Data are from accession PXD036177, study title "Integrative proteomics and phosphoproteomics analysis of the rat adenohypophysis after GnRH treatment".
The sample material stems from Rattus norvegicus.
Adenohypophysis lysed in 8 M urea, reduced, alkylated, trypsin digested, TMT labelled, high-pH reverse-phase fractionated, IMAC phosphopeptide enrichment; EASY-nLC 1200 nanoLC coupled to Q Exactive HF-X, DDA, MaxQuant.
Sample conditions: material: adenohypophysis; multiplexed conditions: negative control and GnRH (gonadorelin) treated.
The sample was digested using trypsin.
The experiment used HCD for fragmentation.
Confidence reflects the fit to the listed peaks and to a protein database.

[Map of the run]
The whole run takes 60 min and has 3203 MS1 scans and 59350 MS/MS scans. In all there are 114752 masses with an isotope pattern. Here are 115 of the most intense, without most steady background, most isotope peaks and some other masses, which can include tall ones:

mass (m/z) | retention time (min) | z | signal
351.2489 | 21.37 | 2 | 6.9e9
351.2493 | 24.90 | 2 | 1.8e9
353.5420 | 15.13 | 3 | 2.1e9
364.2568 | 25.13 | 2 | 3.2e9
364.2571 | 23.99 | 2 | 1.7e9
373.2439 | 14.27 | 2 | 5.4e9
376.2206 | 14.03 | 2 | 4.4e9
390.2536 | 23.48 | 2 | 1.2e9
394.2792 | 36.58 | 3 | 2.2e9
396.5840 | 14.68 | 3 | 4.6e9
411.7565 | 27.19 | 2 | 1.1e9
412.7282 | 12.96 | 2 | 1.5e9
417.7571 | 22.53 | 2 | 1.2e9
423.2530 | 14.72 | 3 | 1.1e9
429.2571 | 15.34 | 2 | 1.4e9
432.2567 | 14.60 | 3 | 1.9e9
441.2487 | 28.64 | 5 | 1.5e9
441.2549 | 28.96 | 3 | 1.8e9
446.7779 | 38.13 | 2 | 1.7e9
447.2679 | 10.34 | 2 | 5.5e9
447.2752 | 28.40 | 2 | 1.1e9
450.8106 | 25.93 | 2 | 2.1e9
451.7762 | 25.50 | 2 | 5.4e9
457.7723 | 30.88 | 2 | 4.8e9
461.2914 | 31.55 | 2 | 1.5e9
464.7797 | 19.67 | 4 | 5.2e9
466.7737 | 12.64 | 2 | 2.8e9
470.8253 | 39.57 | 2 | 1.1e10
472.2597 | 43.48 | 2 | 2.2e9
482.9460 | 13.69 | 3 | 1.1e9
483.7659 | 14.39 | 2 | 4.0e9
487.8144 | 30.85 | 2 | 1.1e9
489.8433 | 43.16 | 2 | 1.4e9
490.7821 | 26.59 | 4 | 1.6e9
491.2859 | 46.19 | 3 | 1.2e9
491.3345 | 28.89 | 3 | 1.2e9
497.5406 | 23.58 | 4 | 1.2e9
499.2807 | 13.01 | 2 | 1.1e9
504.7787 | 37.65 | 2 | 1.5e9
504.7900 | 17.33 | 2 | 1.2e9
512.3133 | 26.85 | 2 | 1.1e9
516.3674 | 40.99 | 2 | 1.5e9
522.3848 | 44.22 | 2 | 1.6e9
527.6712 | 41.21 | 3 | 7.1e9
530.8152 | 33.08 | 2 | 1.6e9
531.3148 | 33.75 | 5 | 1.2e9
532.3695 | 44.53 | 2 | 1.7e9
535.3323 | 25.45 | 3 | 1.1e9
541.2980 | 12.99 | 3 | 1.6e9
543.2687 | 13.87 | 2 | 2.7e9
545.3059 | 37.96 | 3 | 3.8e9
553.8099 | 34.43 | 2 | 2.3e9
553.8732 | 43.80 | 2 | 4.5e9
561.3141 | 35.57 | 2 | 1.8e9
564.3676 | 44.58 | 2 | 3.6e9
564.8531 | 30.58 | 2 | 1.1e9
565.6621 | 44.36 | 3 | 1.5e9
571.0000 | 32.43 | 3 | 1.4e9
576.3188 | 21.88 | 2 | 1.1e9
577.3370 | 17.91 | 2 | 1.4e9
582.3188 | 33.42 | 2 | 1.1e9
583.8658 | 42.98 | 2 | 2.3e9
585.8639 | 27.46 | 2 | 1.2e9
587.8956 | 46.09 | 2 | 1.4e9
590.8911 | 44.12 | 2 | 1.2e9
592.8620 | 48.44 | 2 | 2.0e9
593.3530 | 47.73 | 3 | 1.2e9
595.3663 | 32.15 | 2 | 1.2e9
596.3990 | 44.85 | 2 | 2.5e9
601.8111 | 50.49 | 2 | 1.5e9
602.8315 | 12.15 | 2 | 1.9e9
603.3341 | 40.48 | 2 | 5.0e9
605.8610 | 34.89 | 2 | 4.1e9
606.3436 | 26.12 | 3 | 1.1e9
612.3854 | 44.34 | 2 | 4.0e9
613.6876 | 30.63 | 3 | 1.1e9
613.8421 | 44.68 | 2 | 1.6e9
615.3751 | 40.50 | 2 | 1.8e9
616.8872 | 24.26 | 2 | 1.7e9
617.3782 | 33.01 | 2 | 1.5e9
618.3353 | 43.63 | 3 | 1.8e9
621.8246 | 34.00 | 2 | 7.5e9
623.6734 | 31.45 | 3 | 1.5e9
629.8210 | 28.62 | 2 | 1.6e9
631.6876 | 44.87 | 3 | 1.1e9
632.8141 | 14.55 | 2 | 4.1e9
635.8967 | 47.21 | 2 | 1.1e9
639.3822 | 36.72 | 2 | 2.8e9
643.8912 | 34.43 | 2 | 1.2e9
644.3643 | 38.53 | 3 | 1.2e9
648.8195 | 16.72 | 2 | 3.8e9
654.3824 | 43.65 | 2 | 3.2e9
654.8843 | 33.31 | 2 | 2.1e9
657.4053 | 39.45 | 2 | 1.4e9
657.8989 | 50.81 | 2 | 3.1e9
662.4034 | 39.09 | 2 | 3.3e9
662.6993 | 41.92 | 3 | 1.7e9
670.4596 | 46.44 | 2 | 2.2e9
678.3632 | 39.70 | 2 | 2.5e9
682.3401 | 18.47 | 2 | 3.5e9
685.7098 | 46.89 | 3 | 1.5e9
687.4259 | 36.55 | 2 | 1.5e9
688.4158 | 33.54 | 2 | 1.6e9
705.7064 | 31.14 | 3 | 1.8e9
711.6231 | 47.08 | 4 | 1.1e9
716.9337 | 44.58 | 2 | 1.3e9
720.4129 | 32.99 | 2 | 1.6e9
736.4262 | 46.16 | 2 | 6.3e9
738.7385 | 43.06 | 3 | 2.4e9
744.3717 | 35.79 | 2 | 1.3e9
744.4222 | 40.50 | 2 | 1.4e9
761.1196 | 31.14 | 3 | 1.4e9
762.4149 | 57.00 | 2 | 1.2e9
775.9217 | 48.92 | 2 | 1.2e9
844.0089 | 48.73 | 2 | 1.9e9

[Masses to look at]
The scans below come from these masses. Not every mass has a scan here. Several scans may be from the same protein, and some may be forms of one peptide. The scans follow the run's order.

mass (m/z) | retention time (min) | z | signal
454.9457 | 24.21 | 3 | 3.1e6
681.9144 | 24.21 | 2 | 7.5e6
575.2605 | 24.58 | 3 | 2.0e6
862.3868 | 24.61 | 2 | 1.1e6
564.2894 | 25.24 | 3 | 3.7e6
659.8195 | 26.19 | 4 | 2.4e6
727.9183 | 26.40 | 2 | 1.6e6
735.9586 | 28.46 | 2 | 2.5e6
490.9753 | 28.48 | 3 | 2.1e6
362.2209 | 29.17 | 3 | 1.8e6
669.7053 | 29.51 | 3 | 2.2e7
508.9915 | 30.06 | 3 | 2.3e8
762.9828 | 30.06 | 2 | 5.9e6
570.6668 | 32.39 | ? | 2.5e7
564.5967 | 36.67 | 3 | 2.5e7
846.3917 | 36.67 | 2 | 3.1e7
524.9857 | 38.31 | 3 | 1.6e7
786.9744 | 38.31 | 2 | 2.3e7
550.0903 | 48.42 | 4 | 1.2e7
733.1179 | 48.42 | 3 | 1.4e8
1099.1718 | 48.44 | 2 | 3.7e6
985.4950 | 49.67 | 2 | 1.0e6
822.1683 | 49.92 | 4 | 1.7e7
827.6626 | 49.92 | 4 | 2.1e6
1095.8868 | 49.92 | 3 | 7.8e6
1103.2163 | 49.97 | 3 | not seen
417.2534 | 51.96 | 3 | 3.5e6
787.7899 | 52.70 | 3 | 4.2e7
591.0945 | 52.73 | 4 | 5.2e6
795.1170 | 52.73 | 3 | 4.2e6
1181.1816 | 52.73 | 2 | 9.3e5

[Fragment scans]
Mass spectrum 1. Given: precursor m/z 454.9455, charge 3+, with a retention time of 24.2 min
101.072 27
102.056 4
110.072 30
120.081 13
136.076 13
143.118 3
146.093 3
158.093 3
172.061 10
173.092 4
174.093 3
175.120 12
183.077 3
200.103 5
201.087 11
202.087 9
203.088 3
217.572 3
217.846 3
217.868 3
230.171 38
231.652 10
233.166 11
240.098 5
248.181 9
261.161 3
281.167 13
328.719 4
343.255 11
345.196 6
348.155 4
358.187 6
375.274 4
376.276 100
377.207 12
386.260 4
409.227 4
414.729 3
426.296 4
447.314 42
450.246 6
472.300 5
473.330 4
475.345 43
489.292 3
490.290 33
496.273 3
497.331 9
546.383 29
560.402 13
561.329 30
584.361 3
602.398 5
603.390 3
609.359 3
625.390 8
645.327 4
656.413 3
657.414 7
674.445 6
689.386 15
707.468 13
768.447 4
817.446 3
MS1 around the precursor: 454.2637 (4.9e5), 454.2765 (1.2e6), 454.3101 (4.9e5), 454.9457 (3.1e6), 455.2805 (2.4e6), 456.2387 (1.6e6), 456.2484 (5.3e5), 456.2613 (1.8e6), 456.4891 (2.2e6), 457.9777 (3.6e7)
Leading candidate: (tmt)-M(ox)LAQQAVK(tmt)
Confidence: very strong
From: Dolichyl-diphosphooligosaccharide--protein glycosyltransferase subunit 2 (Rpn2, P25235)
Ion assignments:
m/z 101.072: imm Q
m/z 230.171: cleaved tag
m/z 376.276: y1
m/z 377.207: b1
m/z 426.296: b2-CH4SO
m/z 475.345: y2
m/z 490.290: b2
m/z 497.331: b3-CH4SO
m/z 546.383: y3
m/z 561.329: b3
m/z 625.390: b4-CH4SO
m/z 657.414: y4-NH3
m/z 674.445: y4
m/z 689.386: b4
m/z 817.446: b5

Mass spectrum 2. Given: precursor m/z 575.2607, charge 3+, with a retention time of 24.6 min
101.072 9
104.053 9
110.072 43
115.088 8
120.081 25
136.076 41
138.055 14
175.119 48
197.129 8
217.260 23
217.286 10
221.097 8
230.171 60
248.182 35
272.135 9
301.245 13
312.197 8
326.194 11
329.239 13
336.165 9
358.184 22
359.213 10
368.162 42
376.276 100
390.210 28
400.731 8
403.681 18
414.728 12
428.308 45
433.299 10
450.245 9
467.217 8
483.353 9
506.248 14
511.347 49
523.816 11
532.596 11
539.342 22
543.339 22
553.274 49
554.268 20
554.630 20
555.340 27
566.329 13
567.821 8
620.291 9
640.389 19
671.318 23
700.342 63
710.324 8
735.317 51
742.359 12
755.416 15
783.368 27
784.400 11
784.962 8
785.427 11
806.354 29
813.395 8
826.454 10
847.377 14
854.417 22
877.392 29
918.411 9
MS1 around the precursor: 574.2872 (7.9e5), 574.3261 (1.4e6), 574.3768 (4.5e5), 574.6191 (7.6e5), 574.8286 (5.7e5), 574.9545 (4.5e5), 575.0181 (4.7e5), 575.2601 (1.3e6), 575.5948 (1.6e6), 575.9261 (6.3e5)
Leading candidate: (tmt)-EM(ox)NDAAM(ox)FYTNR
Confidence: very strong
From: Adenylyl cyclase-associated protein 1 (Cap1, Q08163)
Ion assignments:
m/z 104.053: imm M
m/z 120.081: imm F
m/z 136.076: imm Y
m/z 175.119: y1
m/z 230.171: cleaved tag
m/z 272.135: y2-NH3
m/z 359.213: b1
m/z 390.210: y3
m/z 506.248: b2
m/z 553.274: y4
m/z 620.291: b3
m/z 671.318: b4-CH4SO
m/z 700.342: y5
m/z 735.317: b4
m/z 742.359: b5-CH4SO
m/z 806.354: b5
m/z 813.395: b6-CH4SO
m/z 847.377: y6
m/z 854.417: y7-CH4SO
m/z 877.392: b6
m/z 918.411: y7

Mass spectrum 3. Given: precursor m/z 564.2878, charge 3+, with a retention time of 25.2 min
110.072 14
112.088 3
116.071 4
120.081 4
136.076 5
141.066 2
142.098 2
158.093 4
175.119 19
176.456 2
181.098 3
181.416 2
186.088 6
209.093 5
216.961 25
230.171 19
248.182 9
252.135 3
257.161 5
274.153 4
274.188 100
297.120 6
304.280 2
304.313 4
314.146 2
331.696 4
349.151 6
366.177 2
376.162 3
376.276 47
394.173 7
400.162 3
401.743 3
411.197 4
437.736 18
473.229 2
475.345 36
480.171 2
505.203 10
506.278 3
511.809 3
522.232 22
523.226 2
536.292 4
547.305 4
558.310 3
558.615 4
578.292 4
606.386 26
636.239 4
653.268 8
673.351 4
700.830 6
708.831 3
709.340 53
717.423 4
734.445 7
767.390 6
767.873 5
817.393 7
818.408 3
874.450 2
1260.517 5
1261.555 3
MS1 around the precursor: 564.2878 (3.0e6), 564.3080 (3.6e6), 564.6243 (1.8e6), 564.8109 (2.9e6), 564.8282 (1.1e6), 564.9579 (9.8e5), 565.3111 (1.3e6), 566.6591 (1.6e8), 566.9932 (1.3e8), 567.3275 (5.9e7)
Leading candidate: (tmt)-FERPDGSHFDVR
Confidence: very strong
From: DNA polymerase delta interacting protein 2 (Poldip2, A0A8I6A984)
Ion assignments:
m/z 110.072: imm H
m/z 112.088: imm R-NH3
m/z 120.081: imm F
m/z 158.093: y1-NH3
m/z 175.119: y1
m/z 230.171: cleaved tag
m/z 257.161: y2-NH3
m/z 274.188: y2
m/z 331.696: b3++
m/z 400.162: internal-HFD
m/z 437.736: b5++
m/z 506.278: b2
m/z 558.615: prec-NH3+++
m/z 578.292: b8++
m/z 700.830: b10-NH3++
m/z 709.340: b10++
m/z 817.393: y7

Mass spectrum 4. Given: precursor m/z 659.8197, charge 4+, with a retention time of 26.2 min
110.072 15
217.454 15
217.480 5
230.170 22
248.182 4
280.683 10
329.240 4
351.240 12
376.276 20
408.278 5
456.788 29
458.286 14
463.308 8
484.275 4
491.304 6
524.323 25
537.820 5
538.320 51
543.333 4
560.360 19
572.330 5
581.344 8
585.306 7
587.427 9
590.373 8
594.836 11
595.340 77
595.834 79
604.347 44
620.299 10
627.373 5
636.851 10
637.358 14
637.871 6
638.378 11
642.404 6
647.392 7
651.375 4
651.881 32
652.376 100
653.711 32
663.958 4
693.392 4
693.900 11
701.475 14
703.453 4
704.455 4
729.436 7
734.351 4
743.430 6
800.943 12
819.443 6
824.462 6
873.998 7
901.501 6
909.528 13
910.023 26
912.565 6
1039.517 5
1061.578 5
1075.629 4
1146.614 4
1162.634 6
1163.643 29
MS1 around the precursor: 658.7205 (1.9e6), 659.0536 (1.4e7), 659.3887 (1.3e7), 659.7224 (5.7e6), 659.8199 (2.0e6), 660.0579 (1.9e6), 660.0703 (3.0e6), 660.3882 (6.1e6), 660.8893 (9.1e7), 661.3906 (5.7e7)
Leading candidate: (tmt)-LEAVSHTSDMHC(cam)GYGDSPSK(tmt)
Confidence: strong
From: Adenylyl cyclase-associated protein 1 (Cap1, Q08163)
Ion assignments:
m/z 110.072: imm H
m/z 230.170: cleaved tag
m/z 280.683: y3++
m/z 376.276: y1
m/z 463.308: y2
m/z 484.275: b7++
m/z 543.333: b3
m/z 560.360: y3
m/z 585.306: b9++
m/z 642.404: b4
m/z 647.392: y4
m/z 663.958: b16+++
m/z 729.436: b5
m/z 819.443: y6
m/z 1039.517: y8

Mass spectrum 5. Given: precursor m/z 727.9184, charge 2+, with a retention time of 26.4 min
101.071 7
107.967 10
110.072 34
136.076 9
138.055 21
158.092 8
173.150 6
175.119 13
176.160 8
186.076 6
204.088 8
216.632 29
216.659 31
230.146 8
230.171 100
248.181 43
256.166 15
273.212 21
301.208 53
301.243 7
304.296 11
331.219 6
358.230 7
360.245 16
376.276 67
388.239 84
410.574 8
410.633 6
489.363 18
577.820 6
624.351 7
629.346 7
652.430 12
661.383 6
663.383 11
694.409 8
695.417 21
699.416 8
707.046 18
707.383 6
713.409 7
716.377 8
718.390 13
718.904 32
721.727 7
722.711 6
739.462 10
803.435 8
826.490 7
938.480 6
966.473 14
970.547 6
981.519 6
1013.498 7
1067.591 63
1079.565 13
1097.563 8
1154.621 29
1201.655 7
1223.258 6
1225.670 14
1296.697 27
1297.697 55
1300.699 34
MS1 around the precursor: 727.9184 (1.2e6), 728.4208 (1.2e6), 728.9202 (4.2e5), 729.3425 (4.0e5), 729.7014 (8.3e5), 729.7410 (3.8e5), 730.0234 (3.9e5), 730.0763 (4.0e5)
Leading candidate: (tmt)-ASPGSSSYLK(tmt)
Confidence: very strong
From: Bridge-like lipid transfer protein family member 1 (Bltp1, F1LVK0)
Ion assignments:
m/z 136.076: imm Y
m/z 230.171: cleaved tag
m/z 273.212: a1
m/z 301.208: b1
m/z 360.245: a2
m/z 376.276: y1
m/z 388.239: b2
m/z 489.363: y2
m/z 577.820: y9++
m/z 629.346: b5
m/z 652.430: y3
m/z 716.377: b6
m/z 718.904: prec-H2O++
m/z 739.462: y4
m/z 826.490: y5
m/z 938.480: a8
m/z 966.473: b8
m/z 970.547: y7
m/z 1067.591: y8
m/z 1079.565: b9
m/z 1154.621: y9

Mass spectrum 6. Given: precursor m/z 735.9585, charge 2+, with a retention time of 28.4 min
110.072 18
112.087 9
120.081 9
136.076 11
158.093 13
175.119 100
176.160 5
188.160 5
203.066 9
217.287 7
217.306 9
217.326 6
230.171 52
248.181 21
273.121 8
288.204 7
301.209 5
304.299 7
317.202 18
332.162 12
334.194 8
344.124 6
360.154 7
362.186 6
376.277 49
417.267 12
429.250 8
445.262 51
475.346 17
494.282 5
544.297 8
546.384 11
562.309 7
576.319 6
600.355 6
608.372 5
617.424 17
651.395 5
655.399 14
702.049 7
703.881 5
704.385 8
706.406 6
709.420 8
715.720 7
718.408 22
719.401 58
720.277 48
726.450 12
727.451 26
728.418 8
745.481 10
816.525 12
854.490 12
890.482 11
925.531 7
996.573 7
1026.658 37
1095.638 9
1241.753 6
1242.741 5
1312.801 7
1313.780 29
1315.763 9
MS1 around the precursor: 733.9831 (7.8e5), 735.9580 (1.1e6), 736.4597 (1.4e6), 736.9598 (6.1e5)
Leading candidate: (tmt)-SQPLAQAAVK(tmt)
Confidence: very strong
From: Dolichyl-diphosphooligosaccharide--protein glycosyltransferase subunit 2 (Rpn2, P25235)
Ion assignments:
m/z 230.171: cleaved tag
m/z 317.202: b1
m/z 376.277: y1
m/z 417.267: a2
m/z 445.262: b2
m/z 475.346: y2
m/z 546.384: y3
m/z 617.424: y4
m/z 655.399: b4
m/z 709.420: b5-NH3
m/z 727.451: prec-NH3++
m/z 745.481: y5
m/z 816.525: y6
m/z 854.490: b6
m/z 925.531: b7
m/z 996.573: b8
m/z 1026.658: y8
m/z 1095.638: b9

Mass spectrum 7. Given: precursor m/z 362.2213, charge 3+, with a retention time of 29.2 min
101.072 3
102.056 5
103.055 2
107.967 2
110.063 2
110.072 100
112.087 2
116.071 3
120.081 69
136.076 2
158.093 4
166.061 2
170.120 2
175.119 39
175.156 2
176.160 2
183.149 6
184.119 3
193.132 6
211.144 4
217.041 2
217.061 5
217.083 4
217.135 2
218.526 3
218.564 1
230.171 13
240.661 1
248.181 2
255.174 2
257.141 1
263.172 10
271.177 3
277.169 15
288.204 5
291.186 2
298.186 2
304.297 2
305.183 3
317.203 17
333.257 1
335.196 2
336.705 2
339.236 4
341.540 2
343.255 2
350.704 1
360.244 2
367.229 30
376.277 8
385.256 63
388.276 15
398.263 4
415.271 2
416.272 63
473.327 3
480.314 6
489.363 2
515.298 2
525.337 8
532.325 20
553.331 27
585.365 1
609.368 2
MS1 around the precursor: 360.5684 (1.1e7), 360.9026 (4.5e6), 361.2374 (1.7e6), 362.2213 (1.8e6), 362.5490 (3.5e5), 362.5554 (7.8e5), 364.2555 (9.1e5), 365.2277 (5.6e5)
Leading candidate: (tmt)-SVHFPLR
Confidence: very strong
From: Bridge-like lipid transfer protein family member 1 (Bltp1, F1LVK0)
Ion assignments:
m/z 110.072: imm H
m/z 112.087: imm R-NH3
m/z 120.081: imm F
m/z 158.093: y1-NH3
m/z 175.119: y1
m/z 183.149: internal-PL-CO
m/z 193.132: y3++
m/z 211.144: internal-PL
m/z 230.171: cleaved tag
m/z 271.177: y2-NH3
m/z 277.169: b3++
m/z 288.204: y2
m/z 317.203: b1
m/z 335.196: y5++
m/z 350.704: b4++
m/z 385.256: y3
m/z 388.276: a2
m/z 398.263: b2-H2O
m/z 416.272: b2
m/z 515.298: y4-NH3
m/z 525.337: a3
m/z 532.325: y4
m/z 553.331: b3

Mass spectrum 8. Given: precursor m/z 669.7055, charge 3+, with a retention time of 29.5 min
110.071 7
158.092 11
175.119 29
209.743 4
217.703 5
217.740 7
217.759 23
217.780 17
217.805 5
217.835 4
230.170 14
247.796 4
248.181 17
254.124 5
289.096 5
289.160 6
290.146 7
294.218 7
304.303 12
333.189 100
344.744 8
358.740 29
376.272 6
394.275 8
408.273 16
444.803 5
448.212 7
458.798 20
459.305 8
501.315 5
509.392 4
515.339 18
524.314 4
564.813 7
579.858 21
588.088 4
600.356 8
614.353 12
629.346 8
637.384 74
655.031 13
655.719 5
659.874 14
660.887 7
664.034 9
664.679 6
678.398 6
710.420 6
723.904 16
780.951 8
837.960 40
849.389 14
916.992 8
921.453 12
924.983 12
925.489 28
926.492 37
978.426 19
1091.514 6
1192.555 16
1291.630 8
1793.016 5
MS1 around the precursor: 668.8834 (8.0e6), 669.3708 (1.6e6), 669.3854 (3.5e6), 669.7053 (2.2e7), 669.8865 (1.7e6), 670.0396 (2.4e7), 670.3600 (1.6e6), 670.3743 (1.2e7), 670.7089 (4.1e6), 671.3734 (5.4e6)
Leading candidate: (tmt)-K(tmt)EVTIEC(cam)QIDGTR
Confidence: very strong
From: Sodium/potassium-transporting ATPase subunit beta-3 (Atp1b3, Q63377)
Ion assignments:
m/z 158.092: y1-NH3
m/z 175.119: y1
m/z 230.170: cleaved tag
m/z 289.096: internal-C(cam)Q
m/z 294.218: b1++
m/z 333.189: y3
m/z 358.740: b2++
m/z 408.273: b3++
m/z 448.212: y4
m/z 458.798: b4++
m/z 515.339: b5++
m/z 579.858: b6++
m/z 659.874: b7++
m/z 664.034: prec-NH3+++
m/z 723.904: b8++
m/z 837.960: b10++
m/z 849.389: y7
m/z 916.992: b12++
m/z 978.426: y8
m/z 1091.514: y9
m/z 1192.555: y10
m/z 1291.630: y11

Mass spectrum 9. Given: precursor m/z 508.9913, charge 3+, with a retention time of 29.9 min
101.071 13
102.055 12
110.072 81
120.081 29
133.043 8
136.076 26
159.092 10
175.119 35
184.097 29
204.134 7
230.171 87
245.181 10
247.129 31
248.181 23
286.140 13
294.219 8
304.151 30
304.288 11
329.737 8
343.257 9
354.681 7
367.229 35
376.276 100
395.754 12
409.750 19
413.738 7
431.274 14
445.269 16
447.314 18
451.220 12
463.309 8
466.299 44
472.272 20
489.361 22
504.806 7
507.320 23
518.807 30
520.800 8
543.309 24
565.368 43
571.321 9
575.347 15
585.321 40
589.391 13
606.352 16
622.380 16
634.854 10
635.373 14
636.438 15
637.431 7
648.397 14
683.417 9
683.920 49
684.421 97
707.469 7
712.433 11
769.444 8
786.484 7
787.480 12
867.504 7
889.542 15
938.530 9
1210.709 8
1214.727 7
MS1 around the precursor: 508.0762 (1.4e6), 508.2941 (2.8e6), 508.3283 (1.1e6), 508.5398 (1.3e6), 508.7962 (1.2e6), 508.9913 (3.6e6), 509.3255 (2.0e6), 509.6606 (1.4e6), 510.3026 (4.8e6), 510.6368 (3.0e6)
Leading candidate: (tmt)-K(tmt)AC(cam)AFIK(tmt)
Confidence: very strong
From: Dolichyl-diphosphooligosaccharide--protein glycosyltransferase subunit 2 (Rpn2, P25235)
Ion assignments:
m/z 120.081: imm F
m/z 133.043: imm C(cam)
m/z 230.171: cleaved tag
m/z 245.181: y2++
m/z 294.219: b1++
m/z 329.737: b2++
m/z 376.276: y1
m/z 409.750: b3++
m/z 445.269: b4++
m/z 489.361: y2
m/z 518.807: b5++
m/z 575.347: b6++
m/z 636.438: y3
m/z 707.469: y4
m/z 867.504: y5
m/z 889.542: b4
m/z 938.530: y6

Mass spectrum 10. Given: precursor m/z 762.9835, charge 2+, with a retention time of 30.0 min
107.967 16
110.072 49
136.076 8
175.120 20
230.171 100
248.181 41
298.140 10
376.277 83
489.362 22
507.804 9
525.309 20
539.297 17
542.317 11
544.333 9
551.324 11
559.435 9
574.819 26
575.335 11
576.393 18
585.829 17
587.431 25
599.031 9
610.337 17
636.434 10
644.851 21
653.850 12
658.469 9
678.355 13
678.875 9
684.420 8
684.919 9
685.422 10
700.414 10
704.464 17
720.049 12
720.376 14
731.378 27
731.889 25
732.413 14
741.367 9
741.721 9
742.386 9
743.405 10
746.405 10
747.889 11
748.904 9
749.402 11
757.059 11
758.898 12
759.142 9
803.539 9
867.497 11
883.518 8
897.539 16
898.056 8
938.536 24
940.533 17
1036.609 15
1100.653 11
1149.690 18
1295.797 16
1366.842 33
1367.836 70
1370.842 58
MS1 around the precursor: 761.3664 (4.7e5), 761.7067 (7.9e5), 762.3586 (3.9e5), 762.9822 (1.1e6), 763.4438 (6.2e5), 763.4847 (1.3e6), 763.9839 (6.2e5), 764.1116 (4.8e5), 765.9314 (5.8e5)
Same neutral mass as scan 9, at another charge and at about the same time. The peaks in common include scan 9's y1, y2, y3, y5 and y6.
Leading candidate: (tmt)-K(tmt)AC(cam)AFIK(tmt)
Confidence: very strong
From: Dolichyl-diphosphooligosaccharide--protein glycosyltransferase subunit 2 (Rpn2, P25235)
Ion assignments:
m/z 230.171: cleaved tag
m/z 376.277: y1
m/z 489.362: y2
m/z 559.435: a1
m/z 587.431: b1
m/z 636.434: y3
m/z 658.469: b2
m/z 867.497: y5
m/z 938.536: y6
m/z 1036.609: b5
m/z 1149.690: b6

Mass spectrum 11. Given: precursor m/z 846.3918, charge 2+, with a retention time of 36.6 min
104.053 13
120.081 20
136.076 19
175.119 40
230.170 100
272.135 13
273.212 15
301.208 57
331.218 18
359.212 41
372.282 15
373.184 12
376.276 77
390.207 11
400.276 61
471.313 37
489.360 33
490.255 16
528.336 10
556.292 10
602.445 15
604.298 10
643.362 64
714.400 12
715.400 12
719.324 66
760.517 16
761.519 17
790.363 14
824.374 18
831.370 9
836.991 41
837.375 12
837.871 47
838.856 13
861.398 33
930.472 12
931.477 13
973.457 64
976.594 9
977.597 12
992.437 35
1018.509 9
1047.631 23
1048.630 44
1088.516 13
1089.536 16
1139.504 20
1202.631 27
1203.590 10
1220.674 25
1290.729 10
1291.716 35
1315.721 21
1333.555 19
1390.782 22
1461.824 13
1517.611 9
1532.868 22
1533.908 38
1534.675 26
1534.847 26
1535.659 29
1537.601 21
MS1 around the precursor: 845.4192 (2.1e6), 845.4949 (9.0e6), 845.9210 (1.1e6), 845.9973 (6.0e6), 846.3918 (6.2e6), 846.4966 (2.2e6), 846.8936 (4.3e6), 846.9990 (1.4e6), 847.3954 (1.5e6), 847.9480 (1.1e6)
Relative to scan 2, this peptide measures about 31.99 Da lighter. Recurring here: that scan's b1, y1 and y3.
Leading candidate: (tmt)-EMNDAAMFYTNR
Confidence: very strong
From: Adenylyl cyclase-associated protein 1 (Cap1, Q08163)
Ion assignments:
m/z 104.053: imm M
m/z 120.081: imm F
m/z 136.076: imm Y
m/z 175.119: y1
m/z 230.170: cleaved tag
m/z 272.135: y2-NH3
m/z 331.218: a1
m/z 359.212: b1
m/z 373.184: y3-NH3
m/z 390.207: y3
m/z 490.255: b2
m/z 604.298: b3
m/z 719.324: b4
m/z 790.363: b5
m/z 831.370: y6
m/z 837.375: prec-H2O++
m/z 837.871: prec-NH3++
m/z 861.398: b6
m/z 973.457: y8
m/z 992.437: b7
m/z 1139.504: b8
m/z 1333.555: y11
Probable second peptide in the scan: (tmt)-AVAGDASESALLK(tmt) [z=2] - y1 376.276, b2 400.276, b3 471.313, y2 489.360, b4 528.336, y3 602.445, b5 643.362, b6 714.400, y5 760.517, b8 930.472, y7 976.594, y8 1047.631

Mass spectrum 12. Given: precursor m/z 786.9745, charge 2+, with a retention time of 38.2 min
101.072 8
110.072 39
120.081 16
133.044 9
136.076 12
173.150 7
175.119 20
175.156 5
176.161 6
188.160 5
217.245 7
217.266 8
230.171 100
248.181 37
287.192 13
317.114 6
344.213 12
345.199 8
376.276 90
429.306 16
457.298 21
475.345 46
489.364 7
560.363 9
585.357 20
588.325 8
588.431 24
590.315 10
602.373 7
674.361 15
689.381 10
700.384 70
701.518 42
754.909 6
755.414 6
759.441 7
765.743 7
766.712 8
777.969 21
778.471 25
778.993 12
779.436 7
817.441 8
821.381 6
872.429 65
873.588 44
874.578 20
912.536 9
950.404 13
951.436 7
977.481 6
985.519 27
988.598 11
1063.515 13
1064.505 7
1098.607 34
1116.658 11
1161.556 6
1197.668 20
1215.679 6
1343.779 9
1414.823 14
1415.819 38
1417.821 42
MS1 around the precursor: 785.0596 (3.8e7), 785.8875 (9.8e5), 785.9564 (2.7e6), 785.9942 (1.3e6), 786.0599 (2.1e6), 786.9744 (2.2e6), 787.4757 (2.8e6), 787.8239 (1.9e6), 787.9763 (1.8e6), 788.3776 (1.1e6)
Leading candidate: (tmt)-GGIQDGDIIVK(tmt)
Confidence: very strong
From: Serine protease HTRA3 (Htra3, D3ZA76)
Ion assignments:
m/z 101.072: imm Q
m/z 230.171: cleaved tag
m/z 287.192: b1
m/z 344.213: b2
m/z 376.276: y1
m/z 429.306: a3
m/z 457.298: b3
m/z 475.345: y2
m/z 585.357: b4
m/z 588.431: y3
m/z 700.384: b5
m/z 701.518: y4
m/z 777.969: prec-H2O++
m/z 778.471: prec-NH3++
m/z 872.429: b7
m/z 985.519: b8
m/z 988.598: y7
m/z 1098.607: b9
m/z 1116.658: y8
m/z 1197.668: b10

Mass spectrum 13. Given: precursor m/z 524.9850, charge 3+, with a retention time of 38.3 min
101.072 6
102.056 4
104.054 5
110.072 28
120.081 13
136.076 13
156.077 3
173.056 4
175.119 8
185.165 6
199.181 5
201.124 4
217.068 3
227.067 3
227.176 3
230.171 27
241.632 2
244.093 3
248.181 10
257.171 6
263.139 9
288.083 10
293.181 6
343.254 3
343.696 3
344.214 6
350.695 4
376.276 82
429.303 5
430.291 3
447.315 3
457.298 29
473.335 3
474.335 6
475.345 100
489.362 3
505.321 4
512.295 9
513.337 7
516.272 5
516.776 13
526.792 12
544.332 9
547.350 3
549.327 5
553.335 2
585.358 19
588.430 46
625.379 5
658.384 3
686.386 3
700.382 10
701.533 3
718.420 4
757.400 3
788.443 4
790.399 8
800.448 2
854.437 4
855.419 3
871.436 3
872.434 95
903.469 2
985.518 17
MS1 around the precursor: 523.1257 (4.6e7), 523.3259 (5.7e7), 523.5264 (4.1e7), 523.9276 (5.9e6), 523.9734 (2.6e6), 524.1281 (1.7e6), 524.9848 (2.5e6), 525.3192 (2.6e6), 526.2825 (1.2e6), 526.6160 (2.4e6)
The same neutral mass as scan 12, in a different charge state and at about the same time. Shared peaks include scan 12's b3, b4, b5, b7, b8, y1, y2 and y3.
Leading candidate: (tmt)-GGIQDGDIIVK(tmt)
Confidence: very strong
From: Serine protease HTRA3 (Htra3, D3ZA76)
Ion assignments:
m/z 101.072: imm Q
m/z 173.056: internal-DG
m/z 199.181: internal-II-CO
m/z 227.176: internal-II
m/z 230.171: cleaved tag
m/z 244.093: internal-QD
m/z 288.083: internal-DGD
m/z 344.214: b2
m/z 376.276: y1
m/z 429.303: a3
m/z 457.298: b3
m/z 475.345: y2
m/z 585.358: b4
m/z 588.430: y3
m/z 700.382: b5
m/z 757.400: b6
m/z 872.434: b7
m/z 985.518: b8

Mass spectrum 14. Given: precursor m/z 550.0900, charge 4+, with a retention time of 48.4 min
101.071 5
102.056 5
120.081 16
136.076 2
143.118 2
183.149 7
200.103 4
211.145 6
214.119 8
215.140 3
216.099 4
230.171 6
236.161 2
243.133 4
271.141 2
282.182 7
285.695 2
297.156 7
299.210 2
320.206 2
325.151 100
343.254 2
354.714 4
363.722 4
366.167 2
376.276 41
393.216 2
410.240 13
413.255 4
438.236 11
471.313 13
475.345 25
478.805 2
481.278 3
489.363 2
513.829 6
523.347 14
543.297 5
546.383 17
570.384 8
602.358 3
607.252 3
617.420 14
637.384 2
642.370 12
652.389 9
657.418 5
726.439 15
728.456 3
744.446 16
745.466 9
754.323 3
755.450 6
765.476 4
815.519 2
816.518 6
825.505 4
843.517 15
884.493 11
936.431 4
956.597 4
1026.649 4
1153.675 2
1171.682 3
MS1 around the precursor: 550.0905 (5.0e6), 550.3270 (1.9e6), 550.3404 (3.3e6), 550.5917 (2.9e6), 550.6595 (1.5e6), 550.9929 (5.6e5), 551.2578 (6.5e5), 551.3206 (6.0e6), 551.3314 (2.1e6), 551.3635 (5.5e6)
Relative to scan 6, this peptide measures about 726.43 Da heavier. Shared peaks include scan 6's y1, y2, y3, y4, y5, y6 and y8. Moved by the same mass: that scan's b2 to 1171.682 (b9 here).
Leading candidate: (tmt)-LQVSSVLSQPLAQAAVK(tmt)
Confidence: very strong
From: Dolichyl-diphosphooligosaccharide--protein glycosyltransferase subunit 2 (Rpn2, P25235)
Ion assignments:
m/z 101.071: imm Q
m/z 230.171: cleaved tag
m/z 271.141: internal-AQA
m/z 282.182: internal-PLA
m/z 343.254: b1
m/z 376.276: y1
m/z 410.240: internal-QPLA
m/z 471.313: b2
m/z 475.345: y2
m/z 481.278: internal-PLAQA
m/z 513.829: y8++
m/z 546.383: y3
m/z 570.384: b3
m/z 617.420: y4
m/z 657.418: b4
m/z 726.439: b5-H2O
m/z 728.456: y5-NH3
m/z 744.446: b5
m/z 745.466: y5
m/z 815.519: a6
m/z 816.518: y6
m/z 825.505: b6-H2O
m/z 843.517: b6
m/z 956.597: b7
m/z 1026.649: y8
m/z 1153.675: b9-H2O
m/z 1171.682: b9

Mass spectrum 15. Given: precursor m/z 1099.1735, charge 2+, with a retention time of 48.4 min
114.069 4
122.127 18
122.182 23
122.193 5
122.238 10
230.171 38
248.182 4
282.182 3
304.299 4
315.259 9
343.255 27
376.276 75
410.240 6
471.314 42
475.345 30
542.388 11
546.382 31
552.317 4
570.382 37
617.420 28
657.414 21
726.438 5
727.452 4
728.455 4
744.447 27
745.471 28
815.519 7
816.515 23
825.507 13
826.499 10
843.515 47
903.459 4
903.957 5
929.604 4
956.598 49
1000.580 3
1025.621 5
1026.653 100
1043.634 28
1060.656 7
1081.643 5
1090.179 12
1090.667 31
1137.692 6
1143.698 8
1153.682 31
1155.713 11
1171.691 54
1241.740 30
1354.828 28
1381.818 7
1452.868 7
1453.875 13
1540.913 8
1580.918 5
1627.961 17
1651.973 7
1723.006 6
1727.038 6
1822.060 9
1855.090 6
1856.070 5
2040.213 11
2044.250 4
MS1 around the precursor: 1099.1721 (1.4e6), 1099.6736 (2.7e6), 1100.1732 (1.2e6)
The same neutral mass as scan 14, in a different charge state and at about the same time. Recurring here: that scan's b7, b9, y1, y2, y3, y4, y6 and y8.
Leading candidate: (tmt)-LQVSSVLSQPLAQAAVK(tmt)
Confidence: very strong
From: Dolichyl-diphosphooligosaccharide--protein glycosyltransferase subunit 2 (Rpn2, P25235)
Ion assignments:
m/z 230.171: cleaved tag
m/z 282.182: internal-PLA
m/z 315.259: a1
m/z 343.255: b1
m/z 376.276: y1
m/z 410.240: internal-QPLA
m/z 471.314: b2
m/z 475.345: y2
m/z 542.388: a3
m/z 546.382: y3
m/z 552.317: internal-PLAQAA
m/z 570.382: b3
m/z 617.420: y4
m/z 657.414: b4
m/z 726.438: b5-H2O
m/z 727.452: y12++
m/z 728.455: y5-NH3
m/z 744.447: b5
m/z 815.519: a6
m/z 816.515: y6
m/z 825.507: b6-H2O
m/z 843.515: b6
m/z 929.604: y7
m/z 956.598: b7
m/z 1025.621: b8-H2O
m/z 1026.653: y8
m/z 1043.634: b8
m/z 1090.667: prec-NH3++
m/z 1137.692: y9-NH3
m/z 1143.698: a9
m/z 1153.682: b9-H2O
m/z 1171.691: b9
m/z 1241.740: y10
m/z 1354.828: y11
m/z 1381.818: b11
m/z 1452.868: b12
m/z 1580.918: b13
m/z 1627.961: y14
m/z 1651.973: b14
m/z 1723.006: b15
m/z 1727.038: y15
m/z 1822.060: b16
m/z 1855.090: y16

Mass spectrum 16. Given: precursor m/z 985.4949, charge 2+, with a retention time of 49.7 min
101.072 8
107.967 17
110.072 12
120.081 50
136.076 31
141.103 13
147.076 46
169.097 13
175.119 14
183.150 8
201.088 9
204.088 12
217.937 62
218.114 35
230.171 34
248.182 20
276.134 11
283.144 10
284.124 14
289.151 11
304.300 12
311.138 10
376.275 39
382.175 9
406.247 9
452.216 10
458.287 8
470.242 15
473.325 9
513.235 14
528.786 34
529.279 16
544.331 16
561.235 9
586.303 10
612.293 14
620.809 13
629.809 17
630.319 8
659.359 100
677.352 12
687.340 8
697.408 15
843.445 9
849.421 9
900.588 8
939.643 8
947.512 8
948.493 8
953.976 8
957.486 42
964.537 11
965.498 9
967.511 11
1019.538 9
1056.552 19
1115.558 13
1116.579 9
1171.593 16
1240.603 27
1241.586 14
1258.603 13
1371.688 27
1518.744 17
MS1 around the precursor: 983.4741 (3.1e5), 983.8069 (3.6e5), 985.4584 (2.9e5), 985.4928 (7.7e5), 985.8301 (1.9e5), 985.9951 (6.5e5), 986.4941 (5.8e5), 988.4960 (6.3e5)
Leading candidate: (tmt)-SNLDPSNVDSLFYAAQ
Confidence: very strong
From: Dolichyl-diphosphooligosaccharide--protein glycosyltransferase subunit 2 (Rpn2, P25235)
Ion assignments:
m/z 101.072: imm Q
m/z 120.081: imm F
m/z 136.076: imm Y
m/z 147.076: y1
m/z 201.088: y2-NH3
m/z 218.114: y2
m/z 230.171: cleaved tag
m/z 283.144: internal-FY-CO
m/z 289.151: y3
m/z 311.138: internal-FY
m/z 382.175: internal-FYA
m/z 452.216: y4
m/z 513.235: internal-PSNVD
m/z 544.331: b3
m/z 659.359: b4
m/z 843.445: b6
m/z 957.486: b7
m/z 1056.552: b8
m/z 1171.593: b9
m/z 1240.603: b10-H2O
m/z 1241.586: b10-NH3
m/z 1258.603: b10
m/z 1371.688: b11
m/z 1518.744: b12

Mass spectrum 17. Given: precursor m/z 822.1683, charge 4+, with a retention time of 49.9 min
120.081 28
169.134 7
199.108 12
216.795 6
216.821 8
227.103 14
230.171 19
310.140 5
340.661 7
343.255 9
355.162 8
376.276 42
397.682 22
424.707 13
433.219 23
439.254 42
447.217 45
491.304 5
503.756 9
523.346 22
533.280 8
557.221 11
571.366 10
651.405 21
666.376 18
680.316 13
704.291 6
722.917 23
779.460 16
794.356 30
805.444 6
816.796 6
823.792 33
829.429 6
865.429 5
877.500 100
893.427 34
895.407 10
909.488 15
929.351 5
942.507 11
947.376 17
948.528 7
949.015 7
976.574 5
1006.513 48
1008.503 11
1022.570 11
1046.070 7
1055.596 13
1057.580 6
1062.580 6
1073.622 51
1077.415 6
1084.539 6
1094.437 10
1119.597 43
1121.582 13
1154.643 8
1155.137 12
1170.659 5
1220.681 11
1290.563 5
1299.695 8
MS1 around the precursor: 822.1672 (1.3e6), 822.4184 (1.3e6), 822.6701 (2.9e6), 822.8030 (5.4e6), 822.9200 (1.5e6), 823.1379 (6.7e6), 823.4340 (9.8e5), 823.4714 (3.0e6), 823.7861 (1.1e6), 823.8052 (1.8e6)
Leading candidate: (tmt)-SSEM(ox)NVLIPTEGGDFNEFPVPEQFK(tmt)
Confidence: very strong
From: Adenylyl cyclase-associated protein 1 (Cap1, Q08163)
Ion assignments:
m/z 120.081: imm F
m/z 199.108: internal-PT
m/z 227.103: internal-PE
m/z 230.171: cleaved tag
m/z 355.162: internal-PEQ
m/z 376.276: y1
m/z 439.254: y5++
m/z 523.346: y2
m/z 533.280: b3
m/z 557.221: internal-PTEGGD
m/z 651.405: y3
m/z 680.316: b4
m/z 794.356: b5
m/z 829.429: b6-CH4SO
m/z 865.429: a6
m/z 877.500: y5
m/z 893.427: b6
m/z 942.507: b7-CH4SO
m/z 976.574: y6
m/z 1006.513: b7
m/z 1055.596: b8-CH4SO
m/z 1073.622: y7
m/z 1119.597: b8
m/z 1220.681: y8
m/z 1299.695: b10-H2O

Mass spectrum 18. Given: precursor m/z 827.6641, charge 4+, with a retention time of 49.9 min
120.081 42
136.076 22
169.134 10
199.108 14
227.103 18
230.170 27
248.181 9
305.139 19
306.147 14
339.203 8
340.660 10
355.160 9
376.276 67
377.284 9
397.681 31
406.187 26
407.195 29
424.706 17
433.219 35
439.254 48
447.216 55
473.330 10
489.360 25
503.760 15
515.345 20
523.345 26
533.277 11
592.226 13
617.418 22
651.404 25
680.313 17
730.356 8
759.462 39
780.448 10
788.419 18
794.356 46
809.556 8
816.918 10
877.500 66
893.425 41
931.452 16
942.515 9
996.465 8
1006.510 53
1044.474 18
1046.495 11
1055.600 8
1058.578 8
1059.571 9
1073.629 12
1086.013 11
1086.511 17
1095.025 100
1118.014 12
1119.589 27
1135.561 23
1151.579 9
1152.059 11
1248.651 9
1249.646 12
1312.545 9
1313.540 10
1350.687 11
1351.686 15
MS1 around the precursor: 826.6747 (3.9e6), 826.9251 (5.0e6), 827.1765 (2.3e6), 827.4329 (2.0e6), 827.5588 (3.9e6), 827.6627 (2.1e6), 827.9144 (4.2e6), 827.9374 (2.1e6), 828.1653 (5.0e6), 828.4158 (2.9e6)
Relative to scan 17, this peptide measures about 21.98 Da heavier. The peaks in common include scan 17's b7, b8, y1, y2, y3, y5, y5++ and y7.
Leading candidate: (tmt)-SSEM(ox)NVLIPTEGGDFNEFPVPEQFK(tmt) and a sodium ion in place of a proton (+21.982 Da), position not fixed by the fragments
Confidence: strong
From: Adenylyl cyclase-associated protein 1 (Cap1, Q08163)
Ion assignments:
m/z 120.081: imm F
m/z 199.108: internal-PT
m/z 227.103: internal-PE
m/z 230.170: cleaved tag
m/z 355.160: internal-PEQ
m/z 376.276: y1
m/z 439.254: y5++
m/z 523.345: y2
m/z 533.277: b3
m/z 651.404: y3
m/z 680.313: b4
m/z 730.356: b5-CH4SO
m/z 780.448: y4
m/z 794.356: b5
m/z 877.500: y5
m/z 893.425: b6
m/z 931.452: y14++
m/z 942.515: b7-CH4SO
m/z 1006.510: b7
m/z 1046.495: y16++
m/z 1055.600: b8-CH4SO
m/z 1073.629: y7
m/z 1086.013: y17-H2O++
m/z 1086.511: y17-NH3++
m/z 1095.025: y17++
m/z 1119.589: b8

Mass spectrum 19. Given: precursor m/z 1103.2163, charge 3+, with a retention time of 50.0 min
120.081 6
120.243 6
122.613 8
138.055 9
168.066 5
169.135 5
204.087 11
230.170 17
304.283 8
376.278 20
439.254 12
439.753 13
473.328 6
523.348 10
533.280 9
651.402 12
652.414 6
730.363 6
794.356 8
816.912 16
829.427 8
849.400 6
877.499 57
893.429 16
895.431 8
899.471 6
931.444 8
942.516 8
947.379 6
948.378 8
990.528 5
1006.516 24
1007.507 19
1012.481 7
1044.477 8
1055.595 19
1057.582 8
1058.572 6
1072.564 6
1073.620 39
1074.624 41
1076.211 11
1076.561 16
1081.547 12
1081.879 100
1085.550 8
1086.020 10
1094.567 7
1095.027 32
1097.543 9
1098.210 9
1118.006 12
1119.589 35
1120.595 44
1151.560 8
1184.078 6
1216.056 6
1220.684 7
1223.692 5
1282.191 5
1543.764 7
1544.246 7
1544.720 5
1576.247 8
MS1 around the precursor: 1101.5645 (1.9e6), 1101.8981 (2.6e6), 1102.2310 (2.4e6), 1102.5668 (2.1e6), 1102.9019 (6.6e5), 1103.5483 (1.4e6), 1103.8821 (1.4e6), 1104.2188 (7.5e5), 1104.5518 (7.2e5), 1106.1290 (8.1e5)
The same neutral mass as scan 18, at another charge and at about the same time. A modification may sit on another residue here, which would move the fragments between the two sites. Shared peaks include that scan's y1, y2, y3, y5, y5++, y7, y14++ and y17++.
Leading candidate: (tmt)-SSEM(ox)NVLIPTEGGDFNEFPVPEQFK(tmt) and a sodium ion in place of a proton (+21.982 Da), position not fixed by the fragments
Confidence: strong
From: Adenylyl cyclase-associated protein 1 (Cap1, Q08163)
Ion assignments:
m/z 120.081: imm F
m/z 230.170: cleaved tag
m/z 376.278: y1
m/z 439.254: y5++
m/z 439.753: y5++ M+1
m/z 523.348: y2
m/z 533.280: b3
m/z 651.402: y3
m/z 730.363: b5-CH4SO
m/z 794.356: b5
m/z 816.912: y11++
m/z 829.427: b6-CH4SO
m/z 877.499: y5
m/z 893.429: b6
m/z 931.444: y14++
m/z 942.516: b7-CH4SO
m/z 1006.516: b7
m/z 1055.595: y7-H2O
m/z 1073.620: y7
m/z 1074.624: y7 M+1
m/z 1081.879: prec-CH4SO+++
m/z 1086.020: y17-H2O++
m/z 1095.027: y17++
m/z 1097.543: prec-NH3+++
m/z 1119.589: b8
m/z 1120.595: b8 M+1
m/z 1151.560: y18++
m/z 1220.684: y8
m/z 1543.764: b13-NH3

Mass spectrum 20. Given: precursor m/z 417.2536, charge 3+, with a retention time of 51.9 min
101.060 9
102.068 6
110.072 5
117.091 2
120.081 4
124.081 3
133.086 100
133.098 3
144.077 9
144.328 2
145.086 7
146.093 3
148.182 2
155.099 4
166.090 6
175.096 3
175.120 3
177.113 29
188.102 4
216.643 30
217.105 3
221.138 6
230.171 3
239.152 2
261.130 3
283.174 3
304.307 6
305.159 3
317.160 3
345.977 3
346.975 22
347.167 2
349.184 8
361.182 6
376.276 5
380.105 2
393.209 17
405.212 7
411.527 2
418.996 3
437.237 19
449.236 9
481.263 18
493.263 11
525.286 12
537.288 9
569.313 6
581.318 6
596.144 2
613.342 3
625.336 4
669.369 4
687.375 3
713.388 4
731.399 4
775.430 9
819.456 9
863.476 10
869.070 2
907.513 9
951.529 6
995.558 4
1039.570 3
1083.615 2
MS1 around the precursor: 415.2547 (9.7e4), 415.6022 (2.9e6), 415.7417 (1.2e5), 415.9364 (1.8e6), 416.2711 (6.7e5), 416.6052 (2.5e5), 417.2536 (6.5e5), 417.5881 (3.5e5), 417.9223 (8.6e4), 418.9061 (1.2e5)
Leading candidate: unidentified

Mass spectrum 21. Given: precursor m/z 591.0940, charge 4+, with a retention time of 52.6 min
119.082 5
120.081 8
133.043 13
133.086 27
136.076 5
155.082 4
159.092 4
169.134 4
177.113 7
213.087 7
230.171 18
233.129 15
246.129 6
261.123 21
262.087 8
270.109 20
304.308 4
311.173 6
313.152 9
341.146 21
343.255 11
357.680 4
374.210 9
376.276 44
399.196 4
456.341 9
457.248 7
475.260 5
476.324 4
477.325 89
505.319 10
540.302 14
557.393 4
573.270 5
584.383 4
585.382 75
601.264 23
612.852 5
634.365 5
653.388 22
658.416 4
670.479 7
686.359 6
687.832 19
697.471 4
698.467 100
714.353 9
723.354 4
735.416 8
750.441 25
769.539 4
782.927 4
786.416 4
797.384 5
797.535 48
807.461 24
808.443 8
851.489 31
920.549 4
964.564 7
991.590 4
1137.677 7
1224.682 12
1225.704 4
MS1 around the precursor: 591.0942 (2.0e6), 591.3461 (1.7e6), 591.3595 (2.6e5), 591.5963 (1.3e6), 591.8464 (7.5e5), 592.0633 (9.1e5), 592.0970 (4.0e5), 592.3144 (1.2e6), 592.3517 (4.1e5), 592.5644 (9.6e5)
Leading candidate: (tmt)-IIELVPDGAPYITC(cam)ITK(tmt)
Confidence: very strong
From: Sodium/potassium-transporting ATPase subunit beta-3 (Atp1b3, Q63377)
Ion assignments:
m/z 133.043: imm C(cam)
m/z 136.076: imm Y
m/z 213.087: internal-PD
m/z 230.171: cleaved tag
m/z 233.129: internal-PY-CO
m/z 261.123: internal-PY
m/z 262.087: internal-TC(cam)
m/z 270.109: internal-PDG
m/z 341.146: internal-PDGA
m/z 343.255: b1
m/z 374.210: internal-PYI
m/z 376.276: y1
m/z 456.341: b2
m/z 475.260: internal-PYIT
m/z 477.325: y2
m/z 557.393: a3
m/z 585.382: b3
m/z 601.264: internal-PDGAPY
m/z 612.852: y8++
m/z 698.467: b4
m/z 750.441: y4
m/z 769.539: a5
m/z 797.535: b5
m/z 851.489: y5
m/z 964.564: y6
m/z 1137.677: b9
m/z 1224.682: y8

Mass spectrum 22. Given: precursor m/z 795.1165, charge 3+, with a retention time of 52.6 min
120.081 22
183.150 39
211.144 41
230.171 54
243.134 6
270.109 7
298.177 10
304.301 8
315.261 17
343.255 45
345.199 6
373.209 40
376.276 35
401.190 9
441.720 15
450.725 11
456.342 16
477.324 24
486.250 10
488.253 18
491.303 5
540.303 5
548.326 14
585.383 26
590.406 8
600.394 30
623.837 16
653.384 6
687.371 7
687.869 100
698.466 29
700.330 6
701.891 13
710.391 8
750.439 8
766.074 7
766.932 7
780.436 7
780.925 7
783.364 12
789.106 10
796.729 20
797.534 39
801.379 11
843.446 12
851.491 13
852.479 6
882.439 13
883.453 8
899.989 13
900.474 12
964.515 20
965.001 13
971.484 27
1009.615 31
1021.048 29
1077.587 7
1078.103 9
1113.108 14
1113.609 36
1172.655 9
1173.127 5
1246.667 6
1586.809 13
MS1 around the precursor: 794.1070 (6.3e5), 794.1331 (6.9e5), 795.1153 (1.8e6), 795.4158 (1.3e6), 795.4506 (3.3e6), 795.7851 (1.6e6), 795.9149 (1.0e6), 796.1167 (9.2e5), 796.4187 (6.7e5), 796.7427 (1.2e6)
Leading candidate: unknown

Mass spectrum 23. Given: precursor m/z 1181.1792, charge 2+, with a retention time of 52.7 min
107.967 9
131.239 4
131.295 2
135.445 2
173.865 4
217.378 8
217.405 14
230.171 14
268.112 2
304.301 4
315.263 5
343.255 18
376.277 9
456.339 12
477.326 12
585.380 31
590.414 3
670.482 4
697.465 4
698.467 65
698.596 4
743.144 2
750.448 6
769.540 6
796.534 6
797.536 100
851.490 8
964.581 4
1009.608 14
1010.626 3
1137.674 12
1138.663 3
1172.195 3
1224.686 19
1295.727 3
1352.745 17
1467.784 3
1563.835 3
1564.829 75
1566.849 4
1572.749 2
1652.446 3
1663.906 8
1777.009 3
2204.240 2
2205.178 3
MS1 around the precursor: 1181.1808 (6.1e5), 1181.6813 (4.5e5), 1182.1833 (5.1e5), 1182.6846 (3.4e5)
The same neutral mass as scan 21, in a different charge state and at about the same time. The peaks in common include that scan's b5, b9, y1, y2, y4, y5, y6 and y8.
Leading candidate: (tmt)-IIELVPDGAPYITC(cam)ITK(tmt)
Confidence: very strong
From: Sodium/potassium-transporting ATPase subunit beta-3 (Atp1b3, Q63377)
Ion assignments:
m/z 230.171: cleaved tag
m/z 315.263: a1
m/z 343.255: b1
m/z 376.277: y1
m/z 456.339: b2
m/z 477.326: y2
m/z 585.380: b3
m/z 590.414: y3
m/z 698.467: b4
m/z 750.448: y4
m/z 769.540: a5
m/z 797.536: b5
m/z 851.490: y5
m/z 964.581: y6
m/z 1009.608: b7
m/z 1137.674: b9
m/z 1224.686: y8
m/z 1295.727: y9
m/z 1352.745: y10
m/z 1467.784: y11
m/z 1564.829: y12
m/z 1663.906: y13

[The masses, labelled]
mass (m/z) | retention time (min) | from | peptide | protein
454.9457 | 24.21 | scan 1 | (tmt)-M(ox)LAQQAVK(tmt) | Rpn2
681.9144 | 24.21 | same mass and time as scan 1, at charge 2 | (tmt)-M(ox)LAQQAVK(tmt) | Rpn2
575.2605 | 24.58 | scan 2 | (tmt)-EM(ox)NDAAM(ox)FYTNR | Cap1
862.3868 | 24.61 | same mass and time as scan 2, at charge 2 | (tmt)-EM(ox)NDAAM(ox)FYTNR | Cap1
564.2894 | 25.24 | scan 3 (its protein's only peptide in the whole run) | (tmt)-FERPDGSHFDVR | Poldip2 (rests on one peptide)
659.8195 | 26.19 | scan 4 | (tmt)-LEAVSHTSDMHC(cam)GYGDSPSK(tmt) | Cap1
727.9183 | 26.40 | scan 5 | (tmt)-ASPGSSSYLK(tmt) | Bltp1
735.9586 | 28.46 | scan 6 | (tmt)-SQPLAQAAVK(tmt) | Rpn2
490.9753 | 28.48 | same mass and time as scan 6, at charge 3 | (tmt)-SQPLAQAAVK(tmt) | Rpn2
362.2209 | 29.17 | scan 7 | (tmt)-SVHFPLR | Bltp1
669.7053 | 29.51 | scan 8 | (tmt)-K(tmt)EVTIEC(cam)QIDGTR | Atp1b3
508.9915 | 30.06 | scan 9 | (tmt)-K(tmt)AC(cam)AFIK(tmt) | Rpn2
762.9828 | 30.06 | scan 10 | (tmt)-K(tmt)AC(cam)AFIK(tmt) | Rpn2
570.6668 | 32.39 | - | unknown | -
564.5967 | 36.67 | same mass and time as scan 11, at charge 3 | (tmt)-EMNDAAMFYTNR | Cap1
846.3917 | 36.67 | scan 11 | (tmt)-EMNDAAMFYTNR | Cap1
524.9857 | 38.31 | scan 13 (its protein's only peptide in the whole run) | (tmt)-GGIQDGDIIVK(tmt) | Htra3 (rests on one peptide)
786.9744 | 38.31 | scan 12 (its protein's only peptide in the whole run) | (tmt)-GGIQDGDIIVK(tmt) | Htra3 (rests on one peptide)
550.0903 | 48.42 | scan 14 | (tmt)-LQVSSVLSQPLAQAAVK(tmt) | Rpn2
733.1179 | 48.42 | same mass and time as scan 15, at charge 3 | (tmt)-LQVSSVLSQPLAQAAVK(tmt) | Rpn2
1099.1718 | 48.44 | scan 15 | (tmt)-LQVSSVLSQPLAQAAVK(tmt) | Rpn2
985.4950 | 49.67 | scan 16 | (tmt)-SNLDPSNVDSLFYAAQ | Rpn2
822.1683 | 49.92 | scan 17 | (tmt)-SSEM(ox)NVLIPTEGGDFNEFPVPEQFK(tmt) | Cap1
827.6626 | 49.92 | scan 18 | (tmt)-SSEM(ox)NVLIPTEGGDFNEFPVPEQFK(tmt) with a sodium ion in place of a proton (+21.982 Da); the site is not settled | Cap1
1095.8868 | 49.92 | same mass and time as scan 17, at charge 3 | (tmt)-SSEM(ox)NVLIPTEGGDFNEFPVPEQFK(tmt) | Cap1
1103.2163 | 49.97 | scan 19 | (tmt)-SSEM(ox)NVLIPTEGGDFNEFPVPEQFK(tmt) with a sodium ion in place of a proton (+21.982 Da); the site is not settled | Cap1
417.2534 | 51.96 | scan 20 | unknown | -
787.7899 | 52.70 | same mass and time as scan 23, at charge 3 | (tmt)-IIELVPDGAPYITC(cam)ITK(tmt) | Atp1b3
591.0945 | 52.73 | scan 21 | (tmt)-IIELVPDGAPYITC(cam)ITK(tmt) | Atp1b3
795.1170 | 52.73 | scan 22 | unknown | -
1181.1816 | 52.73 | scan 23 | (tmt)-IIELVPDGAPYITC(cam)ITK(tmt) | Atp1b3

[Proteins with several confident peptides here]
- Scans 1, 6, 9, 10, 14, 15 and 16: 5 peptides of Dolichyl-diphosphooligosaccharide--protein glycosyltransferase subunit 2 (Rpn2, P25235). These scans cover residues 70-92, 290-306 and 620-627 of its 631 residues.
- Scans 2, 4, 11, 17, 18 and 19: 3 peptides of Adenylyl cyclase-associated protein 1 (Cap1, Q08163). These scans cover residues 18-37, 155-166 and 433-457 of its 474 residues.
- Scans 5 and 7: 2 peptides of Bridge-like lipid transfer protein family member 1 (Bltp1, F1LVK0). These scans cover residues 2078-2084 and 3178-3187 of its 5042 residues.
- Scans 8, 21 and 23: 2 peptides of Sodium/potassium-transporting ATPase subunit beta-3 (Atp1b3, Q63377). These scans cover residues 178-194 and 244-256 of its 279 residues.